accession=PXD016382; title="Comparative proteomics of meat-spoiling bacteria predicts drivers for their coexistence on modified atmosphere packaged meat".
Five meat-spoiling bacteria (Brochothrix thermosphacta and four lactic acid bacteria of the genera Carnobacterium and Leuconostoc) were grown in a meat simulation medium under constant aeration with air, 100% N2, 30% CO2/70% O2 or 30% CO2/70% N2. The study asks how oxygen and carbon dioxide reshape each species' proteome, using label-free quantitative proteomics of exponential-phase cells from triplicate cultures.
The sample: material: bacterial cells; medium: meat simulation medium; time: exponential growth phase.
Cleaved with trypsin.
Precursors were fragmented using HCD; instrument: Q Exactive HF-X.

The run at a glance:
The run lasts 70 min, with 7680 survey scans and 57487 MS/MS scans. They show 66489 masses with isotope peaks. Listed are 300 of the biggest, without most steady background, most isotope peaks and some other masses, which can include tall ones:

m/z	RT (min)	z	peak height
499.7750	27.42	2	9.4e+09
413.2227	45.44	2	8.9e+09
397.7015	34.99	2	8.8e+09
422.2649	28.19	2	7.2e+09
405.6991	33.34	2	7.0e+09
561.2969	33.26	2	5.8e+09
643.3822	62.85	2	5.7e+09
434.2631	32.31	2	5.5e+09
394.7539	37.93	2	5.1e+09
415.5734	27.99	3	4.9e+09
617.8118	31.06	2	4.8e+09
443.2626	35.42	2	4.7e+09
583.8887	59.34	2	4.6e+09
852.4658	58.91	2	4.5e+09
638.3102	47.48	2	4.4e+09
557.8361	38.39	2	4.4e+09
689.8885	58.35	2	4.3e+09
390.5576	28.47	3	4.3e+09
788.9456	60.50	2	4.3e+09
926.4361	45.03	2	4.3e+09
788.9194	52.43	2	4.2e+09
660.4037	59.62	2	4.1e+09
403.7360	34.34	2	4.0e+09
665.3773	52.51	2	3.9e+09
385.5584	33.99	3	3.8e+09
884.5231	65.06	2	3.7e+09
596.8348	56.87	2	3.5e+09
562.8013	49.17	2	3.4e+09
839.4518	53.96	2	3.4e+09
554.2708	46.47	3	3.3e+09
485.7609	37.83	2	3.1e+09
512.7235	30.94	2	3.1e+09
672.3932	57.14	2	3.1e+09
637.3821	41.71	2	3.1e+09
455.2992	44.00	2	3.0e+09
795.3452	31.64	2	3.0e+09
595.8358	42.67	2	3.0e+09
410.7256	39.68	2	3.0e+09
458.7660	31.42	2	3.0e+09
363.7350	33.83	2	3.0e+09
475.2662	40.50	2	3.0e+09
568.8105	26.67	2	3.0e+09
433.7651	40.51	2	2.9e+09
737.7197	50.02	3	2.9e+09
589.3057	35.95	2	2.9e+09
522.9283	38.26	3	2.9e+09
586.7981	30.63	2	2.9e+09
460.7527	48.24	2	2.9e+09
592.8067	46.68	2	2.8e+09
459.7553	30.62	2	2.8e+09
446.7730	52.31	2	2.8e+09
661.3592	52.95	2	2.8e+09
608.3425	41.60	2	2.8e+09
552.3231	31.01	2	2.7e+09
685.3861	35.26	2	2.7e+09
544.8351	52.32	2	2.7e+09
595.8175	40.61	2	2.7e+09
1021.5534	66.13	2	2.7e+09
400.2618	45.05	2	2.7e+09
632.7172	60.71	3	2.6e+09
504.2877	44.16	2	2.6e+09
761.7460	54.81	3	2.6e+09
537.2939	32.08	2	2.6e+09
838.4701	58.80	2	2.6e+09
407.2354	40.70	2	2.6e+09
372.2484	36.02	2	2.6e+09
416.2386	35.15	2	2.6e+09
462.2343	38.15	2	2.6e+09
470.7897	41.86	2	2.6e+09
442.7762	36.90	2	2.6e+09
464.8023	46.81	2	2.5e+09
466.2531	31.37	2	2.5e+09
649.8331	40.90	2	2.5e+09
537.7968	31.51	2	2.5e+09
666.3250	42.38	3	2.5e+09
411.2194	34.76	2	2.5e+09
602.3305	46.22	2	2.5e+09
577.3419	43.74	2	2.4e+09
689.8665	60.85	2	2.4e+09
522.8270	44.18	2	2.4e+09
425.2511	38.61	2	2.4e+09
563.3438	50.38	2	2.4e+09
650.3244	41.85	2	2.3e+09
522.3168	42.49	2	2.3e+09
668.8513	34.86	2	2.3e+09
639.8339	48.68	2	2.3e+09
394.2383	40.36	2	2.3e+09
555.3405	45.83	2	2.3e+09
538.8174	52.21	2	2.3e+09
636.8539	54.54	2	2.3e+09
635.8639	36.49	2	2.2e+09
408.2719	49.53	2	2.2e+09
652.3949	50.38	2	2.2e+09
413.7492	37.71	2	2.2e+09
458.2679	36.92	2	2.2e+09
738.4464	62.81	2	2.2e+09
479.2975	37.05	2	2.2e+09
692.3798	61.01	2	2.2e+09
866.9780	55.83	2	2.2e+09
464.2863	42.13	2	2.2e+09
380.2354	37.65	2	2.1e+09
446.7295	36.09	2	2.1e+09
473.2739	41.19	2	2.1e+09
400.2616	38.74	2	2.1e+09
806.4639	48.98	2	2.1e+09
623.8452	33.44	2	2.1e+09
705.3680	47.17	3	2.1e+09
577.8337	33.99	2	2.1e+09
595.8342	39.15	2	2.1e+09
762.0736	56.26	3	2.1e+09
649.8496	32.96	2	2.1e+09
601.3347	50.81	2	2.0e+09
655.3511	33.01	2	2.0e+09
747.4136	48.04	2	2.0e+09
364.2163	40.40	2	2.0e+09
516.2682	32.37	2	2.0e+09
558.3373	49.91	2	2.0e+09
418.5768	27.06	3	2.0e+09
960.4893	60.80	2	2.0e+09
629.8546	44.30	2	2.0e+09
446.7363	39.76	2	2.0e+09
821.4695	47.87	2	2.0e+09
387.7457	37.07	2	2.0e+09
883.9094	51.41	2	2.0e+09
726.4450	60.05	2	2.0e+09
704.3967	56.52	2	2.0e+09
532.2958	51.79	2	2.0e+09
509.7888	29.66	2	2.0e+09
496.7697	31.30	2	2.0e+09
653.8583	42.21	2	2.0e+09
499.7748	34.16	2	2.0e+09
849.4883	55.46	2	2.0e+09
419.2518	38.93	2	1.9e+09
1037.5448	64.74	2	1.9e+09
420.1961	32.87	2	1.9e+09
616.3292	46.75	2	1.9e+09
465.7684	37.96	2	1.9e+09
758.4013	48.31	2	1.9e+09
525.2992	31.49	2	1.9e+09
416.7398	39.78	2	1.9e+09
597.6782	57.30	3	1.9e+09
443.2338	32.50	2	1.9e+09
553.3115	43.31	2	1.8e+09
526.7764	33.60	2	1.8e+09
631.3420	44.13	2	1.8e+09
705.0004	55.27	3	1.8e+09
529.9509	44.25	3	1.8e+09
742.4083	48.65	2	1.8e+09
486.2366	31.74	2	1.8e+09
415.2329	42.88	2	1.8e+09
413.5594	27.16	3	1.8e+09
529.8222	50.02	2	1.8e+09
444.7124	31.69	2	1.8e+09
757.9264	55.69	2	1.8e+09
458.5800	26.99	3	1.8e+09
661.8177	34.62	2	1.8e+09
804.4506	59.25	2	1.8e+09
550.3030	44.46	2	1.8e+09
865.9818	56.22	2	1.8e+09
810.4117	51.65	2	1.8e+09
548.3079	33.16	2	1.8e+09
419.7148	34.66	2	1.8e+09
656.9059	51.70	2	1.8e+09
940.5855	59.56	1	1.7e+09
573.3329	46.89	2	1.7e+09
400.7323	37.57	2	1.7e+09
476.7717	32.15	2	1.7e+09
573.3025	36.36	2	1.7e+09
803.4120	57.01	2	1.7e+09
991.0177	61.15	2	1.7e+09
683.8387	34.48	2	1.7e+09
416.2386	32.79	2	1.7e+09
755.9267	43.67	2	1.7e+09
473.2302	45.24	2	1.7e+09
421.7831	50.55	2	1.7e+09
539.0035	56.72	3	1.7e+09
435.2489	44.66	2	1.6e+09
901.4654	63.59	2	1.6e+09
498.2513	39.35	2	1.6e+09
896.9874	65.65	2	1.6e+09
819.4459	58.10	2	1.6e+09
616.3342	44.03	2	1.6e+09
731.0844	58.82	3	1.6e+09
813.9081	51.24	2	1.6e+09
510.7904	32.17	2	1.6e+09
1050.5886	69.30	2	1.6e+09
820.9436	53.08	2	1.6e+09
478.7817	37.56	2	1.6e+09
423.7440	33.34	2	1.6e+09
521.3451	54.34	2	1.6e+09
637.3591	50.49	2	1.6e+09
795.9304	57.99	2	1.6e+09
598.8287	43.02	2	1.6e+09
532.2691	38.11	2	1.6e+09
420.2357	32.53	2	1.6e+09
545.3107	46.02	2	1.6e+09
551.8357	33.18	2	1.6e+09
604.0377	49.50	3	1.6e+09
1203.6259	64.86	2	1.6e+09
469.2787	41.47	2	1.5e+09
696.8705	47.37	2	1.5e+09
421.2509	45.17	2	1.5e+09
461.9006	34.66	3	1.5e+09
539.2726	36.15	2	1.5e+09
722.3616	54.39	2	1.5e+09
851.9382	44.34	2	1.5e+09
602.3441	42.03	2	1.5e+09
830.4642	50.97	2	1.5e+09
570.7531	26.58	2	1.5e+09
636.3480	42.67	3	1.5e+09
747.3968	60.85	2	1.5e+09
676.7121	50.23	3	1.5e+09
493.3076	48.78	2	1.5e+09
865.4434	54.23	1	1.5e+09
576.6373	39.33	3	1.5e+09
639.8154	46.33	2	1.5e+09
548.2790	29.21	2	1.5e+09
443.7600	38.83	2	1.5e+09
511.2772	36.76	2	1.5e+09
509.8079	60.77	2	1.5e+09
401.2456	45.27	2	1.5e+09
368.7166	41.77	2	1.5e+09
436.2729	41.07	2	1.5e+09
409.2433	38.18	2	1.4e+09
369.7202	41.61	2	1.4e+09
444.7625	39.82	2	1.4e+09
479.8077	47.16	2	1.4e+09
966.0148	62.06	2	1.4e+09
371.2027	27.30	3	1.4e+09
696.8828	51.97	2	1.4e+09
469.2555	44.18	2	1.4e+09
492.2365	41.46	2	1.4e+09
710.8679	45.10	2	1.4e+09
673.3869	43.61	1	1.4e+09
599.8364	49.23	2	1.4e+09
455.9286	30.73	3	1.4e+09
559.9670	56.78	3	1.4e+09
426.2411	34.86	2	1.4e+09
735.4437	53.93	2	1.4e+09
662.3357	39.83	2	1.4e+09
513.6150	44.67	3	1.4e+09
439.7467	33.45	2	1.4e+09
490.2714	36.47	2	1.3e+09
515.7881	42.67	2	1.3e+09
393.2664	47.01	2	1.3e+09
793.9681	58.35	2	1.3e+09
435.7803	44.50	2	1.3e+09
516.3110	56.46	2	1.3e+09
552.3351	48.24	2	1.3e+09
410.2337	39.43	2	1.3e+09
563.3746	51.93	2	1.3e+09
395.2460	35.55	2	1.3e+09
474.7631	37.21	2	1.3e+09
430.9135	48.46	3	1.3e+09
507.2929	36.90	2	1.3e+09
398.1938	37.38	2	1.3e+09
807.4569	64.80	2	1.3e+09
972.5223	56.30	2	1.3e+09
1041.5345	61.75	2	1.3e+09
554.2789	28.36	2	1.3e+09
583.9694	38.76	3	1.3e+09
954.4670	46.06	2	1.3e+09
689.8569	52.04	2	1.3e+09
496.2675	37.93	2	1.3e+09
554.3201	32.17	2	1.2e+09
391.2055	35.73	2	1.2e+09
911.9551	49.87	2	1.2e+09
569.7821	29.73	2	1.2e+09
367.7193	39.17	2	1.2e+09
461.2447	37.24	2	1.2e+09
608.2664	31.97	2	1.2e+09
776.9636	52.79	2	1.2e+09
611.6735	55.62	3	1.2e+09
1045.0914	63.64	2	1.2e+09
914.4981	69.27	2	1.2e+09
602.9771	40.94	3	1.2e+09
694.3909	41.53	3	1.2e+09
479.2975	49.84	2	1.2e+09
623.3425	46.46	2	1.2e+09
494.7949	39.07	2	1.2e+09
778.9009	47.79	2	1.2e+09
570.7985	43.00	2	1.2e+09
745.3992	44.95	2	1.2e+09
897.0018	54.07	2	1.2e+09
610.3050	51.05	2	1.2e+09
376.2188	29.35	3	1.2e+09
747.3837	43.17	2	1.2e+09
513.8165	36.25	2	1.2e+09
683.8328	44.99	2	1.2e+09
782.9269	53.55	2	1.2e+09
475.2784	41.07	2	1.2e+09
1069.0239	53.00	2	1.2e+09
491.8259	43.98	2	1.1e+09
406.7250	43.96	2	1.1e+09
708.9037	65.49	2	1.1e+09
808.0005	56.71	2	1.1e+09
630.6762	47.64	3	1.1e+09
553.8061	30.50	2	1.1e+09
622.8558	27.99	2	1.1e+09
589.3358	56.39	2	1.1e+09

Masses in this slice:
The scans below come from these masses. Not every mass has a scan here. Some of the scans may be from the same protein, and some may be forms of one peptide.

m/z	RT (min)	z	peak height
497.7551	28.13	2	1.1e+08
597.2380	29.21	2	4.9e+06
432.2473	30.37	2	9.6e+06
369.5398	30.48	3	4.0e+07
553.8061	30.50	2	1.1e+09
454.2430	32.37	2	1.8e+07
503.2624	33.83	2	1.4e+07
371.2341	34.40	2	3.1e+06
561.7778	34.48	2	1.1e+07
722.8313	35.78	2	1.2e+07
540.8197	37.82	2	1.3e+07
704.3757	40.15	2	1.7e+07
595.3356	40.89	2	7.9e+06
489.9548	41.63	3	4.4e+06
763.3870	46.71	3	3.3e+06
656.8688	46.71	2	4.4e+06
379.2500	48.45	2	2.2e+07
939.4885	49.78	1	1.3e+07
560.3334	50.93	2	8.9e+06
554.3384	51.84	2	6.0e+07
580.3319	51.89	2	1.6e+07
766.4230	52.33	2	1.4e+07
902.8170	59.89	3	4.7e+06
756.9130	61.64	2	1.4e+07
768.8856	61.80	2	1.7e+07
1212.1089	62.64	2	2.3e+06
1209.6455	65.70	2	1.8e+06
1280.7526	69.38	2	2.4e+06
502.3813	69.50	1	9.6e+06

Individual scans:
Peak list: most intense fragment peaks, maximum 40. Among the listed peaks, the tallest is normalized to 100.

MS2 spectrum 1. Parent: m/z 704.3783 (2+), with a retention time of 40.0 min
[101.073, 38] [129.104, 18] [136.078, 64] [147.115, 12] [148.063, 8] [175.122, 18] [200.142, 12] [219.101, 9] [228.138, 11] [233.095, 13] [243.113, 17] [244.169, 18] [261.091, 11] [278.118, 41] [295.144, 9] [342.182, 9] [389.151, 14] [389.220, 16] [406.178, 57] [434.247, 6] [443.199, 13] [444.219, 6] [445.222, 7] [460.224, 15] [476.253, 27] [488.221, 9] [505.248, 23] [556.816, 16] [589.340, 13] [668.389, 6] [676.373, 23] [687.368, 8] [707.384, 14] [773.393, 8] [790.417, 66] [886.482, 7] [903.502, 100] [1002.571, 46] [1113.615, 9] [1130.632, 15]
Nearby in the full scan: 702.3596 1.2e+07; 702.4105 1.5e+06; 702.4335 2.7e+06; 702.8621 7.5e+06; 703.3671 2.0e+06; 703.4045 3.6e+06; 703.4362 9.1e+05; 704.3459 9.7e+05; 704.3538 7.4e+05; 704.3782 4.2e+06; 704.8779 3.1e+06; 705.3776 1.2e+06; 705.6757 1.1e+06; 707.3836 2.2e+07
Likeliest peptide: YNQVINSLSGGQK
Assignment confidence: 99%
Assigned peaks:
147.115 → y1 +K
389.220 → y4 +GGQ
476.253 → y5 +S
589.340 → y6 +L
676.373 → y7 +S
790.417 → y8 +N
903.502 → y9 +I
1002.571 → y10 +V
1130.632 → y11 +Q
278.118 → b2 +YN
406.178 → b3 +Q
505.248 → b4 +V
129.104 → y1-H2O
773.393 → y8-NH3
886.482 → y9-NH3
1113.615 → y11-NH3
556.816 → y11-H2O++
261.091 → b2-NH3
389.151 → b3-NH3
488.221 → b4-NH3
200.142 → internal-QV-CO
228.138 → internal-QV
243.113 → internal-NQ
342.182 → internal-NQV
101.073 → imm(Q)
136.078 → imm(Y)

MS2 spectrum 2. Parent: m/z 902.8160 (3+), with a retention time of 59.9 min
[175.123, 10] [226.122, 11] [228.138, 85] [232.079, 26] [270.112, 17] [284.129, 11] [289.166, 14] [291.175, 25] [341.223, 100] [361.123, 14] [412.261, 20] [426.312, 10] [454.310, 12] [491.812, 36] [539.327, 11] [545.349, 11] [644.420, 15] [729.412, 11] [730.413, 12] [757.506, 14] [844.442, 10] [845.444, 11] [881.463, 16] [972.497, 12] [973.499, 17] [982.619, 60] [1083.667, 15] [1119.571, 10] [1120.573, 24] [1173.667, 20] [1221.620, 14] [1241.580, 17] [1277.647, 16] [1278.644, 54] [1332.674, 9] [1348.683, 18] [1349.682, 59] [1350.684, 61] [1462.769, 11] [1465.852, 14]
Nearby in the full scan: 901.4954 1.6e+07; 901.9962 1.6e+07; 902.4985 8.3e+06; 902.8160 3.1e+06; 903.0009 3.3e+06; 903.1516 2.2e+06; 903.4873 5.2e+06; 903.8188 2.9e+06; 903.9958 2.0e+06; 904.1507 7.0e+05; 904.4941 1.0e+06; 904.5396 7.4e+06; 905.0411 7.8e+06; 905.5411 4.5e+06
Likeliest peptide: AC(cam)EPGESIHFLPGEVTPQLVVSAIR
Assignment confidence: 90%
Assigned peaks:
175.123 → y1 +R
545.349 → y5
644.420 → y6 +V
757.506 → y7 +L
982.619 → y9 +PQ
491.812 → y9++
1083.667 → y10 +T
1465.852 → y14
1173.667 → y22++
232.079 → b2 +AC(cam)
361.123 → b3 +E
1241.580 → b11
284.129 → internal-EPG
Likely also present: LNLIAGTFQDAANAINR (2+, m/z 901.49): b2 228.138, y2 289.166, b3 341.223, b4 454.310, y7 729.412, y8 844.442, y9 972.497, y10 1119.571, y12 1277.647, y13 1348.683

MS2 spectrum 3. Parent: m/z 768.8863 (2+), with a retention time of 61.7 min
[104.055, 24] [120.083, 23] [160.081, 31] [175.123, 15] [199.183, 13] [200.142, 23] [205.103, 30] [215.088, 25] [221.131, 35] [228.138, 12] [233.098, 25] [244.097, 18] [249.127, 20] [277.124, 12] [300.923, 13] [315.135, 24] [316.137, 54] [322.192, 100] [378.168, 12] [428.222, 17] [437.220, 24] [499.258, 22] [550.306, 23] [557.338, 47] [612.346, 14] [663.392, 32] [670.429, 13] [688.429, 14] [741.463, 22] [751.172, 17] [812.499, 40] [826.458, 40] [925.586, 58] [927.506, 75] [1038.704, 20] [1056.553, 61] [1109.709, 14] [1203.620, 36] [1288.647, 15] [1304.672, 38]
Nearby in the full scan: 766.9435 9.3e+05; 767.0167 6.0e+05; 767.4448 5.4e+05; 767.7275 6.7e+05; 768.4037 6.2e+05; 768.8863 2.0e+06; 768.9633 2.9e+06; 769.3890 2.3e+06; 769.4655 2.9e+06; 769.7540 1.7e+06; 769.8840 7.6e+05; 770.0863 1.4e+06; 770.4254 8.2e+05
Likeliest peptide: MTTFETYLIDFR
Assignment confidence: 99%
Assigned peaks:
175.123 → y1 +R
322.192 → y2 +F
437.220 → y3 +D
550.306 → y4 +I
663.392 → y5 +L
826.458 → y6 +Y
927.506 → y7 +T
1056.553 → y8 +E
1203.620 → y9 +F
1304.672 → y10 +T
233.098 → b2 +MT
215.088 → b2-H2O
316.137 → b3-H2O
205.103 → a2
221.131 → internal-TF-CO
249.127 → internal-TF
277.124 → internal-FE
104.055 → imm(M)
120.083 → imm(F)
Likely also present: ALNEAIIAALPELAK (2+, m/z 768.96): b4 428.222, b5 499.258, y5 557.338, b6 612.346, y7 741.463, y8 812.499, y9 925.586, y11 1109.709

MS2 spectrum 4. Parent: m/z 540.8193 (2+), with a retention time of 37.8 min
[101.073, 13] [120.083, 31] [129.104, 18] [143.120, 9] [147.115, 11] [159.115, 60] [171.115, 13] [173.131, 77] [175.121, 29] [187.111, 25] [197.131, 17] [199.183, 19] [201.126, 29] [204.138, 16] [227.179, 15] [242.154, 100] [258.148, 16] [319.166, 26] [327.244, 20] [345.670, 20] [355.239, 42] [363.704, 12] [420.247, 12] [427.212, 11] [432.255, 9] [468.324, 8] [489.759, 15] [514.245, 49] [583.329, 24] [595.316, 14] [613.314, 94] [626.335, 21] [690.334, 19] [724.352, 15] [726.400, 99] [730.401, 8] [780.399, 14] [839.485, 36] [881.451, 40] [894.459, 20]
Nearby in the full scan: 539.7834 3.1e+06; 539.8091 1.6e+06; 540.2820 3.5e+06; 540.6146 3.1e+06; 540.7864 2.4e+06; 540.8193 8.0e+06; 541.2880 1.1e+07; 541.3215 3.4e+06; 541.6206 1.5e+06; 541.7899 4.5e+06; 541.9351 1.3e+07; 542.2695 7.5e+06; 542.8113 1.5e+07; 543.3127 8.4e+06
Likeliest peptide: GALLIVSHDR
Assignment confidence: 99%
Assigned peaks:
175.121 → y1 +R
427.212 → y3 +HD
514.245 → y4 +S
613.314 → y5 +V
726.400 → y6 +I
363.704 → y6++
839.485 → y7 +L
420.247 → y7++
242.154 → b3 +GAL
355.239 → b4 +L
468.324 → b5 +I
101.073 → a2
327.244 → a4
159.115 → internal-VS-CO
187.111 → internal-VS
199.183 → internal-LL-CO
227.179 → internal-LL

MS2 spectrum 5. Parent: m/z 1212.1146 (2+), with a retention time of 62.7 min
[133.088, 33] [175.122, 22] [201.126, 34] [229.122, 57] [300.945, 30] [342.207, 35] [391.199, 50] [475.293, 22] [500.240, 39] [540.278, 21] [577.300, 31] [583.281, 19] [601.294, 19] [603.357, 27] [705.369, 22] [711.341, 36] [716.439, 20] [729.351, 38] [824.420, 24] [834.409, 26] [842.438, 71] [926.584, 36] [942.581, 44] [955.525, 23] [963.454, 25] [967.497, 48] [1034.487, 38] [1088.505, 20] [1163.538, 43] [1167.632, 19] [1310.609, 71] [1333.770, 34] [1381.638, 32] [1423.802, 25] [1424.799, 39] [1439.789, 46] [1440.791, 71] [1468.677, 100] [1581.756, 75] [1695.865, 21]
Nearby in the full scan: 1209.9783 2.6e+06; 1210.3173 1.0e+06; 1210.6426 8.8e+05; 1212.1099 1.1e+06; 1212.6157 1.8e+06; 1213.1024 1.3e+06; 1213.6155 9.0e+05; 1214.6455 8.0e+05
Likeliest peptide: AVEEATQIISAFEAEEQSVSER
Assignment confidence: 90%
Assigned peaks:
175.122 → y1 +R
391.199 → y3 +SE
577.300 → y5 +SV
705.369 → y6 +Q
834.409 → y7 +E
963.454 → y8 +E
1034.487 → y9 +A
1163.538 → y10 +E
1310.609 → y11 +F
1381.638 → y12 +A
1468.677 → y13 +S
1581.756 → y14 +I
500.240 → b5
601.294 → b6 +T
729.351 → b7 +Q
842.438 → b8 +I
955.525 → b9 +I
583.281 → b6-H2O
711.341 → b7-H2O
824.420 → b8-H2O
201.126 → internal-IS
229.122 → internal-VE

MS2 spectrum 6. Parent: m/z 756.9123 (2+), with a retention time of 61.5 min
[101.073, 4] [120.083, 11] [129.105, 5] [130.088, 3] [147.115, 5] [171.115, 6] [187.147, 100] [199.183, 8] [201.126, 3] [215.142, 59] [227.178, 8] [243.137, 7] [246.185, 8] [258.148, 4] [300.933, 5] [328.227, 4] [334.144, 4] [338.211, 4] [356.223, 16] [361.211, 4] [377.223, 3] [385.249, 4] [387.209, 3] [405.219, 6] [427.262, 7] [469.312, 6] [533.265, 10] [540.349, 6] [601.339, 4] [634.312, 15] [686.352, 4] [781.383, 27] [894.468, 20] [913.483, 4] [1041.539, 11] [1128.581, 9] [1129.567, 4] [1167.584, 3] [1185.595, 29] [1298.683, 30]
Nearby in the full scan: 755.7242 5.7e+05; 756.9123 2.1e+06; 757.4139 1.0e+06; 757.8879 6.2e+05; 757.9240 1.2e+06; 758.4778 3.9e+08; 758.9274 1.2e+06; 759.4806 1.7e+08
Likeliest peptide: TILGSFLFTGDDVK
Assignment confidence: 99%
Assigned peaks:
147.115 → y1 +K
246.185 → y2 +V
361.211 → y3 +D
533.265 → y5 +GD
634.312 → y6 +T
781.383 → y7 +F
894.468 → y8 +L
1041.539 → y9 +F
1128.581 → y10 +S
1185.595 → y11 +G
1298.683 → y12 +L
215.142 → b2 +TI
328.227 → b3 +L
385.249 → b4 +G
129.105 → y1-H2O
130.088 → y1-NH3
1167.584 → y11-H2O
601.339 → b6-H2O
187.147 → a2
171.115 → internal-LG
199.183 → internal-IL-CO
227.178 → internal-IL
258.148 → internal-LGS
405.219 → internal-LGSF
120.083 → imm(F)

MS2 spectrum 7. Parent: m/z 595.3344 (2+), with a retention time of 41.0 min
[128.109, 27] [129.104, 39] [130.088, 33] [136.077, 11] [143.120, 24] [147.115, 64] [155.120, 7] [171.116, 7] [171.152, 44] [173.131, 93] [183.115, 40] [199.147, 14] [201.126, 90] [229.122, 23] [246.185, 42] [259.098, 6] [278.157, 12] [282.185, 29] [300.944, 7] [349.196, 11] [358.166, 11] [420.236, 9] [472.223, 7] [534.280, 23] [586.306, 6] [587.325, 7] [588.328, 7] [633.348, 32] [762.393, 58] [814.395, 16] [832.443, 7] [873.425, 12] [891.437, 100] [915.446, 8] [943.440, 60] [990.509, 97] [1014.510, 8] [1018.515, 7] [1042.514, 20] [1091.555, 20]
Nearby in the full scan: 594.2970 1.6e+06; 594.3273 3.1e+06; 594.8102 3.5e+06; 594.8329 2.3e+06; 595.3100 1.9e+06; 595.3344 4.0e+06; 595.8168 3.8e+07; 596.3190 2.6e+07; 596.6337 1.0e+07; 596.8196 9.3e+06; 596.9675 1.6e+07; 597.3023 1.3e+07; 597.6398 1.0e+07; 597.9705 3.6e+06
Likeliest peptide: VVGTSQNGWLK isolated at M+1
Assignment confidence: 65%
Assigned peaks:
147.115 → y1 +K
832.443 → y7
990.509 → y9 +GT
199.147 → b2 +VV
129.104 → y1-H2O
130.088 → y1-NH3
171.152 → a2

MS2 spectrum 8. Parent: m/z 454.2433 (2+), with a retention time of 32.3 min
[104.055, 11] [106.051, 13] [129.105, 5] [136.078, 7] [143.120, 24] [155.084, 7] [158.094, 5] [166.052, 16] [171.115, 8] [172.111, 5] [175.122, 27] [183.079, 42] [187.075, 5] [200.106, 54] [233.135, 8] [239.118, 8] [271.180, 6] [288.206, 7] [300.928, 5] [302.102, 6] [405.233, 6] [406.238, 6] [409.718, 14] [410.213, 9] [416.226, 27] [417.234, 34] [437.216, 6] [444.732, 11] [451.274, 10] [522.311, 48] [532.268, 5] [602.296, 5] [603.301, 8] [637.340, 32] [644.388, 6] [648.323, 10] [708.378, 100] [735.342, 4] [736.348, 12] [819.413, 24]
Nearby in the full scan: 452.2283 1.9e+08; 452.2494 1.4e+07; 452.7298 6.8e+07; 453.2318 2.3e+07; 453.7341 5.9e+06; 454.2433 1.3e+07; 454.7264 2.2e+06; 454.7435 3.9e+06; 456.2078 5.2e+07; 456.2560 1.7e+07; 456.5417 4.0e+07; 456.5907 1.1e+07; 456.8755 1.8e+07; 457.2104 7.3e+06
Likeliest peptide: AQADAYLR
Assignment confidence: 99%
Assigned peaks:
175.122 → y1 +R
288.206 → y2 +L
451.274 → y3 +Y
522.311 → y4 +A
637.340 → y5 +D
708.378 → y6 +A
200.106 → b2 +AQ
158.094 → y1-NH3
271.180 → y2-NH3
819.413 → y7-NH3
409.718 → y7-H2O++
410.213 → y7-NH3++
183.079 → b2-NH3
172.111 → a2
187.075 → internal-AD
136.078 → imm(Y)

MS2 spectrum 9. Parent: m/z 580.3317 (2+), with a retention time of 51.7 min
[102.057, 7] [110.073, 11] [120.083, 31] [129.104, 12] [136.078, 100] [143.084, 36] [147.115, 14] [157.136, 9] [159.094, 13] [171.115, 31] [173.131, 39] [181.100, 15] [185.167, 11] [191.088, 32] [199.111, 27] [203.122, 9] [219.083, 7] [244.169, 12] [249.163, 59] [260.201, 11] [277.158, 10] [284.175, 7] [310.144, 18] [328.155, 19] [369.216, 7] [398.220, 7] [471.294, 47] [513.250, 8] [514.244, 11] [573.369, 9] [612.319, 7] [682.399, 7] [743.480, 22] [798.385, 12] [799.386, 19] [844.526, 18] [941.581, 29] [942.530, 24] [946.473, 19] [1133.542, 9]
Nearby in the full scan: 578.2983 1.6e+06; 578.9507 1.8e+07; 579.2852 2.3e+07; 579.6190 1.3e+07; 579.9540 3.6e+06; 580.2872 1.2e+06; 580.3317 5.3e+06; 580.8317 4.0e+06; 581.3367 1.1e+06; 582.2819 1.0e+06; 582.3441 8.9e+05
Likeliest peptide: SMPTGIIAEIK
Assignment confidence: 99%
Assigned peaks:
147.115 → y1 +K
260.201 → y2 +I
573.369 → y5 +IAE
743.480 → y7 +GI
844.526 → y8 +T
941.581 → y9 +P
471.294 → y9++
219.083 → b2 +SM
129.104 → y1-H2O
191.088 → a2
369.216 → internal-PTGI
102.057 → imm(E)

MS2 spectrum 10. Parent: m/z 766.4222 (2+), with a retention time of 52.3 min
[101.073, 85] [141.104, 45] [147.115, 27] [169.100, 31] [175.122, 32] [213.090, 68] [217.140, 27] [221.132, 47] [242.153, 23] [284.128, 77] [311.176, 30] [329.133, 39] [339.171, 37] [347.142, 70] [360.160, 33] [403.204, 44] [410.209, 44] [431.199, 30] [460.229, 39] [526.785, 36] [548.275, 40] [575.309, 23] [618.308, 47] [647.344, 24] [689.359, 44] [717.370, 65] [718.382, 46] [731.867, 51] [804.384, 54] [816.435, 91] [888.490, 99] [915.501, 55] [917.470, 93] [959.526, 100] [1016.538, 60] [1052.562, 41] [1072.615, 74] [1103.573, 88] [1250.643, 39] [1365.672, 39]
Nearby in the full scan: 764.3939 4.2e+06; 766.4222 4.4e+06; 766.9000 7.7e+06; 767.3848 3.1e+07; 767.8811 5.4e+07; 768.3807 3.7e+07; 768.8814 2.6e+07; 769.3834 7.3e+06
Likeliest peptide: MSQILAGLAVTNDAK
Assignment confidence: 99%
Assigned peaks:
147.115 → y1 +K
548.275 → y5
647.344 → y6 +V
718.382 → y7 +A
888.490 → y9 +GL
959.526 → y10 +A
1072.615 → y11 +L
347.142 → b3 +MSQ
460.229 → b4 +I
329.133 → b3-H2O
242.153 → internal-LAG
101.073 → imm(Q)
Likely also present: APDFSVLDNGLEEK (2+, m/z 767.39): b2 169.100, b3 284.128, b4 431.199, y5 575.309, y6 689.359, y7 804.384, y8 917.470, y9 1016.538, y10 1103.573, y11 1250.643, y12 1365.672

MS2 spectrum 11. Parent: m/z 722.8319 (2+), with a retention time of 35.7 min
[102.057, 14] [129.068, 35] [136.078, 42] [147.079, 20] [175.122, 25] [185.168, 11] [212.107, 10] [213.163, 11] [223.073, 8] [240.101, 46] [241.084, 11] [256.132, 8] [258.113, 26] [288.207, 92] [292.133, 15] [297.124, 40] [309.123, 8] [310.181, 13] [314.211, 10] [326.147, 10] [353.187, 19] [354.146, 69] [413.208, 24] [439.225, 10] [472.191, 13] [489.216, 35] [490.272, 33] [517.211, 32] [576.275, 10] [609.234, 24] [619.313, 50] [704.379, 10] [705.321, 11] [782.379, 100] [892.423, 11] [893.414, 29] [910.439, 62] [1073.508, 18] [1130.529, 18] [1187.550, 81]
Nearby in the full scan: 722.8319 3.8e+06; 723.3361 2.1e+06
Likeliest peptide: EQGGYQYESDIR
Assignment confidence: 99%
Assigned peaks:
175.122 → y1 +R
288.207 → y2 +I
490.272 → y4 +SD
619.313 → y5 +E
782.379 → y6 +Y
910.439 → y7 +Q
1073.508 → y8 +Y
1130.529 → y9 +G
1187.550 → y10 +G
258.113 → b2 +EQ
892.423 → y7-H2O
893.414 → y7-NH3
240.101 → b2-H2O
241.084 → b2-NH3
297.124 → b3-H2O
354.146 → b4-H2O
517.211 → b5-H2O
102.057 → a1
292.133 → internal-YQ
136.078 → imm(Y)

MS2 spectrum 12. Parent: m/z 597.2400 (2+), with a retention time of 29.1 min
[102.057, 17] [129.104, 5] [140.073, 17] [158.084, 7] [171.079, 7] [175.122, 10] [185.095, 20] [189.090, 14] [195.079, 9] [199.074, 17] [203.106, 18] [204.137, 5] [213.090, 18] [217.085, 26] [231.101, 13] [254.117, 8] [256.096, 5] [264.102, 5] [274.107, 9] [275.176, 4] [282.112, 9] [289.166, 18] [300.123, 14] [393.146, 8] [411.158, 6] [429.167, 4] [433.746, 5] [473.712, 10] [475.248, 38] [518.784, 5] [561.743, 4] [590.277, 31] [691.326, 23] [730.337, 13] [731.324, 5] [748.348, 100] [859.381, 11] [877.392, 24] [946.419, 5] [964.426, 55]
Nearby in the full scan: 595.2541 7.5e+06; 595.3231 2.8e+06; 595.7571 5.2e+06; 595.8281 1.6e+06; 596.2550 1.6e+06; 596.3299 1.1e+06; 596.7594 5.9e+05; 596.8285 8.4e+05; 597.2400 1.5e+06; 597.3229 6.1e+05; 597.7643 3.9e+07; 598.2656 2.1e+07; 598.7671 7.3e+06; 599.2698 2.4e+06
Likeliest peptide: unassigned

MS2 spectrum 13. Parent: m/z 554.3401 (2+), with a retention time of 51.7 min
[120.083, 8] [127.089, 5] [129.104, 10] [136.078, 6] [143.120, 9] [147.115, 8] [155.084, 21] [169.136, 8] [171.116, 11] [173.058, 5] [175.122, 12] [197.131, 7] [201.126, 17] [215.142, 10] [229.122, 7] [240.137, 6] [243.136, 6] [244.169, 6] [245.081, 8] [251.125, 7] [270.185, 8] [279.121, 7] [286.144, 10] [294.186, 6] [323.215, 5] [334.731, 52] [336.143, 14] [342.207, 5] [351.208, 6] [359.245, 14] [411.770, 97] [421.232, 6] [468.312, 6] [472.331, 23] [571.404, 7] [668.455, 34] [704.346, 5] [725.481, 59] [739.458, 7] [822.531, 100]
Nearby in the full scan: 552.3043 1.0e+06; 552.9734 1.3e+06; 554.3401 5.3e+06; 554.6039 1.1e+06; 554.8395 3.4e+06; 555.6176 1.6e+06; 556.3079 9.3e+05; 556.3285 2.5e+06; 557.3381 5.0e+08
Likeliest peptide: GDLPGPVIALR
Assignment confidence: 99%
Assigned peaks:
175.122 → y1 +R
359.245 → y3 +AL
472.331 → y4 +I
571.404 → y5 +V
668.455 → y6 +P
334.731 → y6++
725.481 → y7 +G
822.531 → y8 +P
411.770 → y8++
468.312 → y9++ +L
173.058 → b2 +GD
286.144 → b3 +L
127.089 → internal-PG-CO
155.084 → internal-PG
169.136 → internal-PV-CO
197.131 → internal-PV
201.126 → internal-DL-CO
229.122 → internal-DL
351.208 → internal-PGPV

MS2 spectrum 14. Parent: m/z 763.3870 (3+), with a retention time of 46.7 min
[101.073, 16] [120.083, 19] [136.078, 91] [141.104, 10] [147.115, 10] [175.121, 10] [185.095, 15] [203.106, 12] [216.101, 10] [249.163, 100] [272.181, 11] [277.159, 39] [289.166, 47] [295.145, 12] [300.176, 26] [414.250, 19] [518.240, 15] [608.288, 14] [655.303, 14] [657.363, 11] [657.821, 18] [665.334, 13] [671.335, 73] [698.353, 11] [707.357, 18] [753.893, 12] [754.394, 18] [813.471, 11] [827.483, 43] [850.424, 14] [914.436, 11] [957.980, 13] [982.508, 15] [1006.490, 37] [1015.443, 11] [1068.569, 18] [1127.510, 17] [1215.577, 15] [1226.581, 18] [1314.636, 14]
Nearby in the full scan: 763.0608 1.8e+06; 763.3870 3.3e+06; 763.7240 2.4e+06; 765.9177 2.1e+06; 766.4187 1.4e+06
Likeliest peptide: YLPSQTNAVVSITQMHGGN(deam)NR
Assignment confidence: 95%
Assigned peaks:
175.121 → y1 +R
289.166 → y2 +N
518.240 → y5 +GGN(deam)
655.303 → y6 +H
1015.443 → y9 +TQM
1215.577 → y11 +SI
608.288 → y11++
1314.636 → y12 +V
657.821 → y12++
707.357 → y13++ +V
850.424 → y16++ +TNA
957.980 → y18++ +SQ
1006.490 → y19++ +P
671.335 → y19+++
277.159 → b2 +YL
698.353 → y13-H2O++
249.163 → a2
185.095 → internal-PS
216.101 → internal-SQ
101.073 → imm(Q)
136.078 → imm(Y)

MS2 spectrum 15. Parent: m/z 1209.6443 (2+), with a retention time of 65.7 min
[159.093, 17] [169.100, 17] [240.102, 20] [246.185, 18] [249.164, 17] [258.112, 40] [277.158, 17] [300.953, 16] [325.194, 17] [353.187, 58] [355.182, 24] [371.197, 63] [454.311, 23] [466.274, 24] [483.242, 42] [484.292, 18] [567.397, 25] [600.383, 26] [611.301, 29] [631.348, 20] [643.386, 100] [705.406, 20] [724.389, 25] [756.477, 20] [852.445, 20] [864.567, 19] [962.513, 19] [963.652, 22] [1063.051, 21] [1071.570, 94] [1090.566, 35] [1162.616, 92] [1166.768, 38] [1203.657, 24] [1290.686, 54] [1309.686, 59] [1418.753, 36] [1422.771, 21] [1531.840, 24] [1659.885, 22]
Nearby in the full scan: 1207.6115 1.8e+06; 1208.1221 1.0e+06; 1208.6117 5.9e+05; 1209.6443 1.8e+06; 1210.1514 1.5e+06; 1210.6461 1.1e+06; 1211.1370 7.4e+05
Likeliest peptide: YLPAWQQLQSLQEQMNTIVK
Assignment confidence: 99%
Assigned peaks:
246.185 → y2 +VK
705.406 → y6
962.513 → y8 +EQ
1090.566 → y9 +Q
1203.657 → y10 +L
1290.686 → y11 +S
1418.753 → y12 +Q
1531.840 → y13 +L
1659.885 → y14 +Q
1071.570 → y18++
277.158 → b2 +YL
1063.051 → y18-NH3++
249.164 → a2
353.187 → internal-LQE-H2O
355.182 → internal-PAW
371.197 → internal-LQE
483.242 → internal-PAWQ
611.301 → internal-PAWQQ
724.389 → internal-PAWQQL
159.093 → imm(W)

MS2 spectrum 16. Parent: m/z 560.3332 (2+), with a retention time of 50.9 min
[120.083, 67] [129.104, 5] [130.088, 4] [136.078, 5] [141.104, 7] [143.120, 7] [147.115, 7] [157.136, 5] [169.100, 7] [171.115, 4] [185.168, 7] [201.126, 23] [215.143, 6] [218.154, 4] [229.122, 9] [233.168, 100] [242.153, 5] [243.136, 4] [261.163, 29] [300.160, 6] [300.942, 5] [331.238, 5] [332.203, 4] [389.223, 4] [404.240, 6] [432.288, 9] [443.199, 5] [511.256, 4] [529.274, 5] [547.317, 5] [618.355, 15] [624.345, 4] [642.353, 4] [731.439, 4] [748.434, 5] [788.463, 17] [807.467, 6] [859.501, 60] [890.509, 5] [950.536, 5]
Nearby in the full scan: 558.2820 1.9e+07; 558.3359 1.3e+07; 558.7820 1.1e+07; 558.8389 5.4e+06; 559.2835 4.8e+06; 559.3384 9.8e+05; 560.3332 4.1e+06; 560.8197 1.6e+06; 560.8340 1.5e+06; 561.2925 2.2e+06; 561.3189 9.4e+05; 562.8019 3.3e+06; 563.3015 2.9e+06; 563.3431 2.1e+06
Likeliest peptide: FIAGIADTLAK
Assignment confidence: 99%
Assigned peaks:
147.115 → y1 +K
218.154 → y2 +A
331.238 → y3 +L
432.288 → y4 +T
547.317 → y5 +D
618.355 → y6 +A
731.439 → y7 +I
788.463 → y8 +G
859.501 → y9 +A
261.163 → b2 +FI
332.203 → b3 +A
389.223 → b4 +G
129.104 → y1-H2O
130.088 → y1-NH3
201.126 → y2-NH3
233.168 → a2
143.120 → internal-GI-CO
171.115 → internal-GI
215.143 → internal-TL
242.153 → internal-IAG
300.160 → internal-IAD
120.083 → imm(F)

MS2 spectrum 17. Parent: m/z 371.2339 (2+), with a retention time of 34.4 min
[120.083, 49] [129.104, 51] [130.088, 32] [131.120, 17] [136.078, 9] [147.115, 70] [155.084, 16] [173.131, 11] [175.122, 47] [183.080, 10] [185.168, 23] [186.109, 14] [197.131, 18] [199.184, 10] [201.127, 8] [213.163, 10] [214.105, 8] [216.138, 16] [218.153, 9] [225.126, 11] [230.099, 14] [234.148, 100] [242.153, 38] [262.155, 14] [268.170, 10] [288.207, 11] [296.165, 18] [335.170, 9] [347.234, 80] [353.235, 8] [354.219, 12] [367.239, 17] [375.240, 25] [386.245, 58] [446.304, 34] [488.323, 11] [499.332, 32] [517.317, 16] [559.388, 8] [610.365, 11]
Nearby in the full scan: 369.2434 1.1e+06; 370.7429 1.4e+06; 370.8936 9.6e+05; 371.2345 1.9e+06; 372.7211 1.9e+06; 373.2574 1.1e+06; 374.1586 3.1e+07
Likeliest peptide: (pyro)-QALSVLK
Assignment confidence: 25%
Assigned peaks:
147.115 → y1 +K
446.304 → y4 +SVL
559.388 → y5 +L
183.080 → b2 +(pyro)-QA
296.165 → b3 +L
129.104 → y1-H2O
130.088 → y1-NH3
155.084 → a2
268.170 → a3

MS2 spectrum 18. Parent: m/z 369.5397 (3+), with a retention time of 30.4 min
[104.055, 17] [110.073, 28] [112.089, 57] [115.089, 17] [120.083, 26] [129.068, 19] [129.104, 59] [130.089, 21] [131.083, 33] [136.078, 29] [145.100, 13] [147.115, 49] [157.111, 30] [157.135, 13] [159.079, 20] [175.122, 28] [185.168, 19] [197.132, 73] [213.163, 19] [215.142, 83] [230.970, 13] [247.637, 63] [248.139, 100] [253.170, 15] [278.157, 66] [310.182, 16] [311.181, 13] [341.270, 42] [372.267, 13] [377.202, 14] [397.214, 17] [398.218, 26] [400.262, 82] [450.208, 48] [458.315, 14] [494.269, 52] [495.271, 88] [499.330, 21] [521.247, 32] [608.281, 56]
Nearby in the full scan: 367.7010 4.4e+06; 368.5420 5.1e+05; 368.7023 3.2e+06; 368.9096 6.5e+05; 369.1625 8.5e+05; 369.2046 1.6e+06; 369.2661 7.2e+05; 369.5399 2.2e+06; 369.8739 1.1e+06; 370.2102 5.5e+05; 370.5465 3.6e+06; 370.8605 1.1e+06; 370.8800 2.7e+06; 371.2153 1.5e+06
Likeliest peptide: KSALVSAGDMK
Assignment confidence: 99%
Assigned peaks:
147.115 → y1 +K
278.157 → y2 +M
450.208 → y4 +GD
521.247 → y5 +A
608.281 → y6 +S
400.262 → b4
499.330 → b5 +V
129.104 → y1-H2O
130.089 → y1-NH3
372.267 → a4
104.055 → imm(M)

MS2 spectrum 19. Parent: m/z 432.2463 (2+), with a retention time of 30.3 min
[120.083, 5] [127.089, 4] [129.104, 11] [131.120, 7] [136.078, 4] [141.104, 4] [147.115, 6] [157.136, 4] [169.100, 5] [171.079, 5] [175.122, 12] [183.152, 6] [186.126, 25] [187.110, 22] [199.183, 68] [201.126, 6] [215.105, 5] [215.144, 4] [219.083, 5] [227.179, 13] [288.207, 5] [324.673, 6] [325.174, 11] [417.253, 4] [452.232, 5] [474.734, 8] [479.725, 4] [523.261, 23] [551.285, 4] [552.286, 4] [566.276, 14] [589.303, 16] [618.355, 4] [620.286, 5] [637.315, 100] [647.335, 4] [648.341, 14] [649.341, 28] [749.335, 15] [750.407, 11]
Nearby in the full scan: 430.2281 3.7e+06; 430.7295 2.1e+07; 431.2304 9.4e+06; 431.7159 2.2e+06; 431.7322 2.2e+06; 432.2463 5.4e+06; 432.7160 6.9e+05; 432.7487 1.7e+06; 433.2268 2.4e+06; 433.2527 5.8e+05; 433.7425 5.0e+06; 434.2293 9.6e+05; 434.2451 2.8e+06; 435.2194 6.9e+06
Likeliest peptide: LIANYNR
Assignment confidence: 95%
Assigned peaks:
175.122 → y1 +R
452.232 → y3 +YN
566.276 → y4 +N
637.315 → y5 +A
750.407 → y6 +I
227.179 → b2 +LI
620.286 → y5-NH3
199.183 → a2
136.078 → imm(Y)

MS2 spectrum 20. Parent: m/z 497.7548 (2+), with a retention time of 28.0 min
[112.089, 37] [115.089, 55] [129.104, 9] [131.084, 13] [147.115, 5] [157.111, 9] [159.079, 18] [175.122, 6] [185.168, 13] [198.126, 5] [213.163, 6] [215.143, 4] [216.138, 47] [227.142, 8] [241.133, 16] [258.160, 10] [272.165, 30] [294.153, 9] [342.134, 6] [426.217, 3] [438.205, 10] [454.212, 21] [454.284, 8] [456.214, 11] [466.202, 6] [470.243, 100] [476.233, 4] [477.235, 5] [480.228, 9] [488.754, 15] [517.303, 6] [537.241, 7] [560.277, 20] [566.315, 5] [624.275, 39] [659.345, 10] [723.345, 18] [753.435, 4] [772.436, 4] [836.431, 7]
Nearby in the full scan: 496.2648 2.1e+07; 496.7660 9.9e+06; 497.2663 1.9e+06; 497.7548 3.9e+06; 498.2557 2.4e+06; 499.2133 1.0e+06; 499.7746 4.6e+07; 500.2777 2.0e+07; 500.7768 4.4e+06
Likeliest peptide: SALVSAGDM(ox)K
Assignment confidence: 99%
Assigned peaks:
147.115 → y1 +K
294.153 → y2 +M(ox)
466.202 → y4 +GD
537.241 → y5 +A
624.275 → y6 +S
723.345 → y7 +V
836.431 → y8 +L
159.079 → b2 +SA
272.165 → b3 +L
129.104 → y1-H2O
560.277 → y6-CH4SO
659.345 → y7-CH4SO
772.436 → y8-CH4SO
131.084 → a2
488.754 → precursor-H2O++

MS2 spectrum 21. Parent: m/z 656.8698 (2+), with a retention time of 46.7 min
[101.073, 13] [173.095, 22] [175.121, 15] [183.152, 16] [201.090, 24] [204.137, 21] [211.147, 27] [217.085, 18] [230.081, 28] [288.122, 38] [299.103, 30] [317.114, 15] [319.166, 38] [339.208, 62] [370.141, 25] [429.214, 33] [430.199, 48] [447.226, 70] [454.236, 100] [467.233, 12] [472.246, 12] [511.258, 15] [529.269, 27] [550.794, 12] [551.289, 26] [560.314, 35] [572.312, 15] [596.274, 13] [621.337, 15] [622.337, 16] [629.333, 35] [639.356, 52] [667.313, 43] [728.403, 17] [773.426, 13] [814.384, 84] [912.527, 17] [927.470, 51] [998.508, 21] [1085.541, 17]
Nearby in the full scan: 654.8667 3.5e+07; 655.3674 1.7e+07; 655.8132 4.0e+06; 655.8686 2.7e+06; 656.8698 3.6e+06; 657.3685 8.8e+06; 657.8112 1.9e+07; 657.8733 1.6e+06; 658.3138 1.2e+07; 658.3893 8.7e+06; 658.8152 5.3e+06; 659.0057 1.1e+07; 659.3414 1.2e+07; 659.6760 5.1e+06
Likeliest peptide: TDAIALVGPN(deam)GVGK
Assignment confidence: 90%
Assigned peaks:
204.137 → y2 +GK
572.312 → y6
629.333 → y7 +G
728.403 → y8 +V
912.527 → y10 +AL
217.085 → b2 +TD
288.122 → b3 +A
472.246 → b5 +IA
454.236 → b5-H2O

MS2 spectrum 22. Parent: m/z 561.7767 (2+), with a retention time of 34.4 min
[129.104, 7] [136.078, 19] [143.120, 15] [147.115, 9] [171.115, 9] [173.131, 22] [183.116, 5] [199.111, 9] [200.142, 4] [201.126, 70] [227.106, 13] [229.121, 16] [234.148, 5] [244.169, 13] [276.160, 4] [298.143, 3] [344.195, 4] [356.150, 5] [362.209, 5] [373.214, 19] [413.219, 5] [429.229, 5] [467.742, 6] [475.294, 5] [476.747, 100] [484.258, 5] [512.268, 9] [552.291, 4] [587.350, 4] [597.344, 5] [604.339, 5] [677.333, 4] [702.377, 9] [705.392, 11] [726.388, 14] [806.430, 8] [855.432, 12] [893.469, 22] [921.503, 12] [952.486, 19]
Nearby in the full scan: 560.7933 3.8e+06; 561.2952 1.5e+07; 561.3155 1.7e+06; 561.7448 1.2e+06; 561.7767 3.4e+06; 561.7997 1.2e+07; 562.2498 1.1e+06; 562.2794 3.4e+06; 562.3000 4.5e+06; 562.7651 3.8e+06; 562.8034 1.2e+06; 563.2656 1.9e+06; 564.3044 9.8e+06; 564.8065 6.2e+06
Likeliest peptide: EGAYDTLPEK
Assignment confidence: 90%
Assigned peaks:
147.115 → y1 +K
276.160 → y2 +E
373.214 → y3 +P
587.350 → y5 +TL
702.377 → y6 +D
129.104 → y1-H2O
136.078 → imm(Y)
Likely also present: DLSTTEIQSK (2+, m/z 561.30): b2 229.121, y2 234.148, y3 362.209, y4 475.294, y5 604.339, y6 705.392, y8 893.469

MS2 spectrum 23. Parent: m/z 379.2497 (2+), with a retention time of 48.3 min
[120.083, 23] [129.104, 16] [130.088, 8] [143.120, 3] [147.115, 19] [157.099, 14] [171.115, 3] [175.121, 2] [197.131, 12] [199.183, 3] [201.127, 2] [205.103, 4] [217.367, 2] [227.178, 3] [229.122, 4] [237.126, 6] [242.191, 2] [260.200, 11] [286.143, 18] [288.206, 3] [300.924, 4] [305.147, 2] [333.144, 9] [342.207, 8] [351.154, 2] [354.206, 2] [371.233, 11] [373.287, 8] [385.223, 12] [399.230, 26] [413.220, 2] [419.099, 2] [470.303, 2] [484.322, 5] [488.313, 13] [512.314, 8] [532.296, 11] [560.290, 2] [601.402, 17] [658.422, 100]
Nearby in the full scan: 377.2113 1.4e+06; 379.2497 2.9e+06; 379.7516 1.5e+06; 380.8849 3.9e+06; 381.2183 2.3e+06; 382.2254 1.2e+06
Likeliest peptide: VGLDLIK
Assignment confidence: 99%
Assigned peaks:
147.115 → y1 +K
260.200 → y2 +I
373.287 → y3 +L
488.313 → y4 +D
601.402 → y5 +L
658.422 → y6 +G
157.099 → b2 +VG
130.088 → y1-NH3
470.303 → y4-H2O
129.104 → a2
242.191 → a3
143.120 → internal-GL-CO
171.115 → internal-GL
199.183 → internal-LI-CO
201.127 → internal-LD-CO
227.178 → internal-LI
229.122 → internal-LD
286.143 → internal-GLD
342.207 → internal-LDL
399.230 → internal-GLDL

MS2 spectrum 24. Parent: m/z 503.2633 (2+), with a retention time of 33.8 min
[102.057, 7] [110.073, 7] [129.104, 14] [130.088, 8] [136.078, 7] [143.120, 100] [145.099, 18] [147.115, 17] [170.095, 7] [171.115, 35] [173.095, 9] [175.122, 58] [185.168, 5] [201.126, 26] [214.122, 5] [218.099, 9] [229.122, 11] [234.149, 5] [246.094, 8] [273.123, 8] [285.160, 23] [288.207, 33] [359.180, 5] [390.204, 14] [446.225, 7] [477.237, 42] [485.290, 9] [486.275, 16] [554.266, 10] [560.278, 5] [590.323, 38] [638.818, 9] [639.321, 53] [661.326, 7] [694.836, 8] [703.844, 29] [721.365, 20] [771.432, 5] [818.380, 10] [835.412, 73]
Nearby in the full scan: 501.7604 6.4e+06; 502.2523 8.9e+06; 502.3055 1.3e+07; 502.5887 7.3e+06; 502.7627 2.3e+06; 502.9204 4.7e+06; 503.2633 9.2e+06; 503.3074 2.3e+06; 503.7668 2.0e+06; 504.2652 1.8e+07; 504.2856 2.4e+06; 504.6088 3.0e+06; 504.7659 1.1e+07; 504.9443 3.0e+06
Likeliest peptide: AVNMLSGGEK
Assignment confidence: 99%
Assigned peaks:
147.115 → y1 +K
390.204 → y4 +GGE
477.237 → y5 +S
590.323 → y6 +L
721.365 → y7 +M
835.412 → y8 +N
171.115 → b2 +AV
285.160 → b3 +N
129.104 → y1-H2O
130.088 → y1-NH3
818.380 → y8-NH3
143.120 → a2
201.126 → internal-LS
214.122 → internal-VN
218.099 → internal-NM-CO
246.094 → internal-NM
359.180 → internal-NML
102.057 → imm(E)

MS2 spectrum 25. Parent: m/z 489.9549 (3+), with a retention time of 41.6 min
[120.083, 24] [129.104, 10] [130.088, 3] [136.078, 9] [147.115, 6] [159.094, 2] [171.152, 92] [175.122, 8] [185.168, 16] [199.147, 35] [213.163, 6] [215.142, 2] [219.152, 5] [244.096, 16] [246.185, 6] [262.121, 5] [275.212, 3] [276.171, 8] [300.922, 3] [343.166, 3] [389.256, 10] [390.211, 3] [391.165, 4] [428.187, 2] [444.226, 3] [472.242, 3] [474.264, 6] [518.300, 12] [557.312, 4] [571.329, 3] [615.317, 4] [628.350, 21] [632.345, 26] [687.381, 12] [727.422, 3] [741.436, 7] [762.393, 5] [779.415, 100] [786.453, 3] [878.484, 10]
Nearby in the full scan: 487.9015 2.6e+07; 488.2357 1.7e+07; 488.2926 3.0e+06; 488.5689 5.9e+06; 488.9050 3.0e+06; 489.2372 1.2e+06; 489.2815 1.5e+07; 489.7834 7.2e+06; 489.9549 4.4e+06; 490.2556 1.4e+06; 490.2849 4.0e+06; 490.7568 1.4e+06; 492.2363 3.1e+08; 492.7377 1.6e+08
Likeliest peptide: RTDAIALVGPNGVGK
Assignment confidence: 90%
Assigned peaks:
147.115 → y1 +K
571.329 → y6
727.422 → y8 +VG
444.226 → b4
557.312 → b5 +I
628.350 → b6 +A
741.436 → b7 +L
129.104 → y1-H2O
130.088 → y1-NH3

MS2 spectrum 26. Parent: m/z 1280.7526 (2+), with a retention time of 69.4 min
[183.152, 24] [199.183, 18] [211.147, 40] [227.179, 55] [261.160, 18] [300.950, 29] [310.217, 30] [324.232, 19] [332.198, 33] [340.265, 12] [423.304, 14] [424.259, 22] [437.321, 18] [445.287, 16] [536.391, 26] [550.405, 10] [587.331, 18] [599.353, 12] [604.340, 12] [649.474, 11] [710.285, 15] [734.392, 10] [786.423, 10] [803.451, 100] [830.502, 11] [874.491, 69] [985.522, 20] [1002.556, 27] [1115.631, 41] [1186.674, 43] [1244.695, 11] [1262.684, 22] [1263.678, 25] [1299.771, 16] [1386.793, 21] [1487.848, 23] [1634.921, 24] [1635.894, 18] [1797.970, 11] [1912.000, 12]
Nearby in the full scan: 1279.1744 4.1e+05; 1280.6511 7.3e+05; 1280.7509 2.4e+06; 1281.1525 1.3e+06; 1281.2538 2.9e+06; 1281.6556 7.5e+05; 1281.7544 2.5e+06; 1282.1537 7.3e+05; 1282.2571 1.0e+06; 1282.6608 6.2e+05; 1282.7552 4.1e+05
Likeliest peptide: ILLPIVNYFTSLALQAPNFIANK
Assignment confidence: 99%
Assigned peaks:
261.160 → y2 +NK
332.198 → y3 +A
445.287 → y4 +I
803.451 → y7 +PNF
874.491 → y8 +A
1002.556 → y9 +Q
1115.631 → y10 +L
1186.674 → y11 +A
1299.771 → y12 +L
1386.793 → y13 +S
1487.848 → y14 +T
1634.921 → y15 +F
1797.970 → y16 +Y
227.179 → b2 +IL
340.265 → b3 +L
437.321 → b4 +P
550.405 → b5 +I
649.474 → b6 +V
786.423 → y7-NH3
985.522 → y9-NH3
199.183 → a2
183.152 → internal-LP-CO
211.147 → internal-LP
310.217 → internal-PIV
324.232 → internal-LLP
423.304 → internal-LPIV
424.259 → internal-PIVN
587.331 → internal-PIVNY

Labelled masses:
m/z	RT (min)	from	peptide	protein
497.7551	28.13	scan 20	SALVSAGDM(ox)K	rpmI
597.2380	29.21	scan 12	unassigned	-
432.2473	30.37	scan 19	LIANYNR	Nuclease SbcCD subunit C (A0A2X0S0K7)
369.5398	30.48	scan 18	KSALVSAGDMK	rpmI
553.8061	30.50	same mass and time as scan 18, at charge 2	KSALVSAGDMK	rpmI
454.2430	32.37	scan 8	AQADAYLR	Lysozyme (A0A1D2L7R0)
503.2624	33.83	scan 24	AVNMLSGGEK	ABC transporter ATP-binding protein (A0A1D2L7Y9)
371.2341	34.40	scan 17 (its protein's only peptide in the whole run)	(pyro)-QALSVLK (only a guess)	NADP-dependent oxidoreductase (A0AB35G199), if the peptide is right (rests on one peptide)
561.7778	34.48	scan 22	EGAYDTLPEK	Oxidoreductase (A0A1D2LFT8)
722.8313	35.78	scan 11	EQGGYQYESDIR	ABC transporter ATP-binding protein (A0A1D2L7Y9)
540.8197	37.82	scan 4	GALLIVSHDR	ABC transporter ATP-binding protein (A0A1D2L7Y9)
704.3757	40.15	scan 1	YNQVINSLSGGQK	ABC transporter ATP-binding protein (A0A1D2L7Y9)
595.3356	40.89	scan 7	VVGTSQNGWLK isolated at M+1 (uncertain)	Lysozyme (A0A1D2L7R0), if the peptide is right
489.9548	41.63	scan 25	RTDAIALVGPNGVGK	ABC transporter ATP-binding protein (A0A1D2L7Y9)
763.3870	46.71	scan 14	YLPSQTNAVVSITQMHGGN(deam)NR	Amidohydrolase (A0A1D2LSW8)
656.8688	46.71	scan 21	TDAIALVGPN(deam)GVGK	ABC transporter ATP-binding protein (A0A1D2L7Y9)
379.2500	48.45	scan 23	VGLDLIK	Lysozyme (A0A1D2L7R0)
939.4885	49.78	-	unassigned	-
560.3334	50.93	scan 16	FIAGIADTLAK	Oxidoreductase (A0A1D2LFT8)
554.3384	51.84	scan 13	GDLPGPVIALR	Amidohydrolase (A0A1D2LSW8)
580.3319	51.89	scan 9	SMPTGIIAEIK	Amidohydrolase (A0A1D2LSW8)
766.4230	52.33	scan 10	MSQILAGLAVTNDAK	Amidohydrolase (A0A1D2LSW8)
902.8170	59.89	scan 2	AC(cam)EPGESIHFLPGEVTPQLVVSAIR	Oxidoreductase (A0A1D2LFT8)
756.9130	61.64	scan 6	TILGSFLFTGDDVK	ABC transporter ATP-binding protein (A0A1D2L7Y9)
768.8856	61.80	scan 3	MTTFETYLIDFR	Amidohydrolase (A0A1D2LSW8)
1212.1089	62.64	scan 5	AVEEATQIISAFEAEEQSVSER	Nuclease SbcCD subunit C (A0A2X0S0K7)
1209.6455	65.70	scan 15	YLPAWQQLQSLQEQMNTIVK	Nuclease SbcCD subunit C (A0A2X0S0K7)
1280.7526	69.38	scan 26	ILLPIVNYFTSLALQAPNFIANK	Amidohydrolase (A0A1D2LSW8)
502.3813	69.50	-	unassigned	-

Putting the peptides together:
- Scans 1, 4, 6, 11, 21, 24 and 25: 7 peptides of ABC transporter ATP-binding protein (CNY62_02695, A0A1D2L7Y9). These scans cover residues 136-147, 160-172, 214-223, 355-369, 429-442 and 444-453 of its 642 residues.
- Scans 2, 16 and 22: 3 peptides of Oxidoreductase (CNY62_09315, A0A1D2LFT8). These scans cover residues 18-27, 167-177 and 331-355 of its 362 residues.
- Scans 3, 9, 10, 13, 14 and 26: 6 peptides of Amidohydrolase (CNY62_06760, A0A1D2LSW8). These scans cover residues 1-12, 47-68, 217-237, 265-279 and 358-380 of its 380 residues.
- Scans 5, 15 and 19: 3 peptides of Nuclease SbcCD subunit C (BTBSAS_190030, A0A2X0S0K7). These scans cover residues 380-399, 629-635 and 681-702 of its 1030 residues.
- Scans 8 and 23: 2 peptides of Lysozyme (CNY62_01420, A0A1D2L7R0). These scans cover residues 6-12 and 51-58 of its 279 residues. Scan 7 may belong here too.
- Scans 18 and 20: 2 peptides of Large ribosomal subunit protein bL35 (rpmI, A0A1D2KL98). These scans cover residues 46-56 of its 66 residues.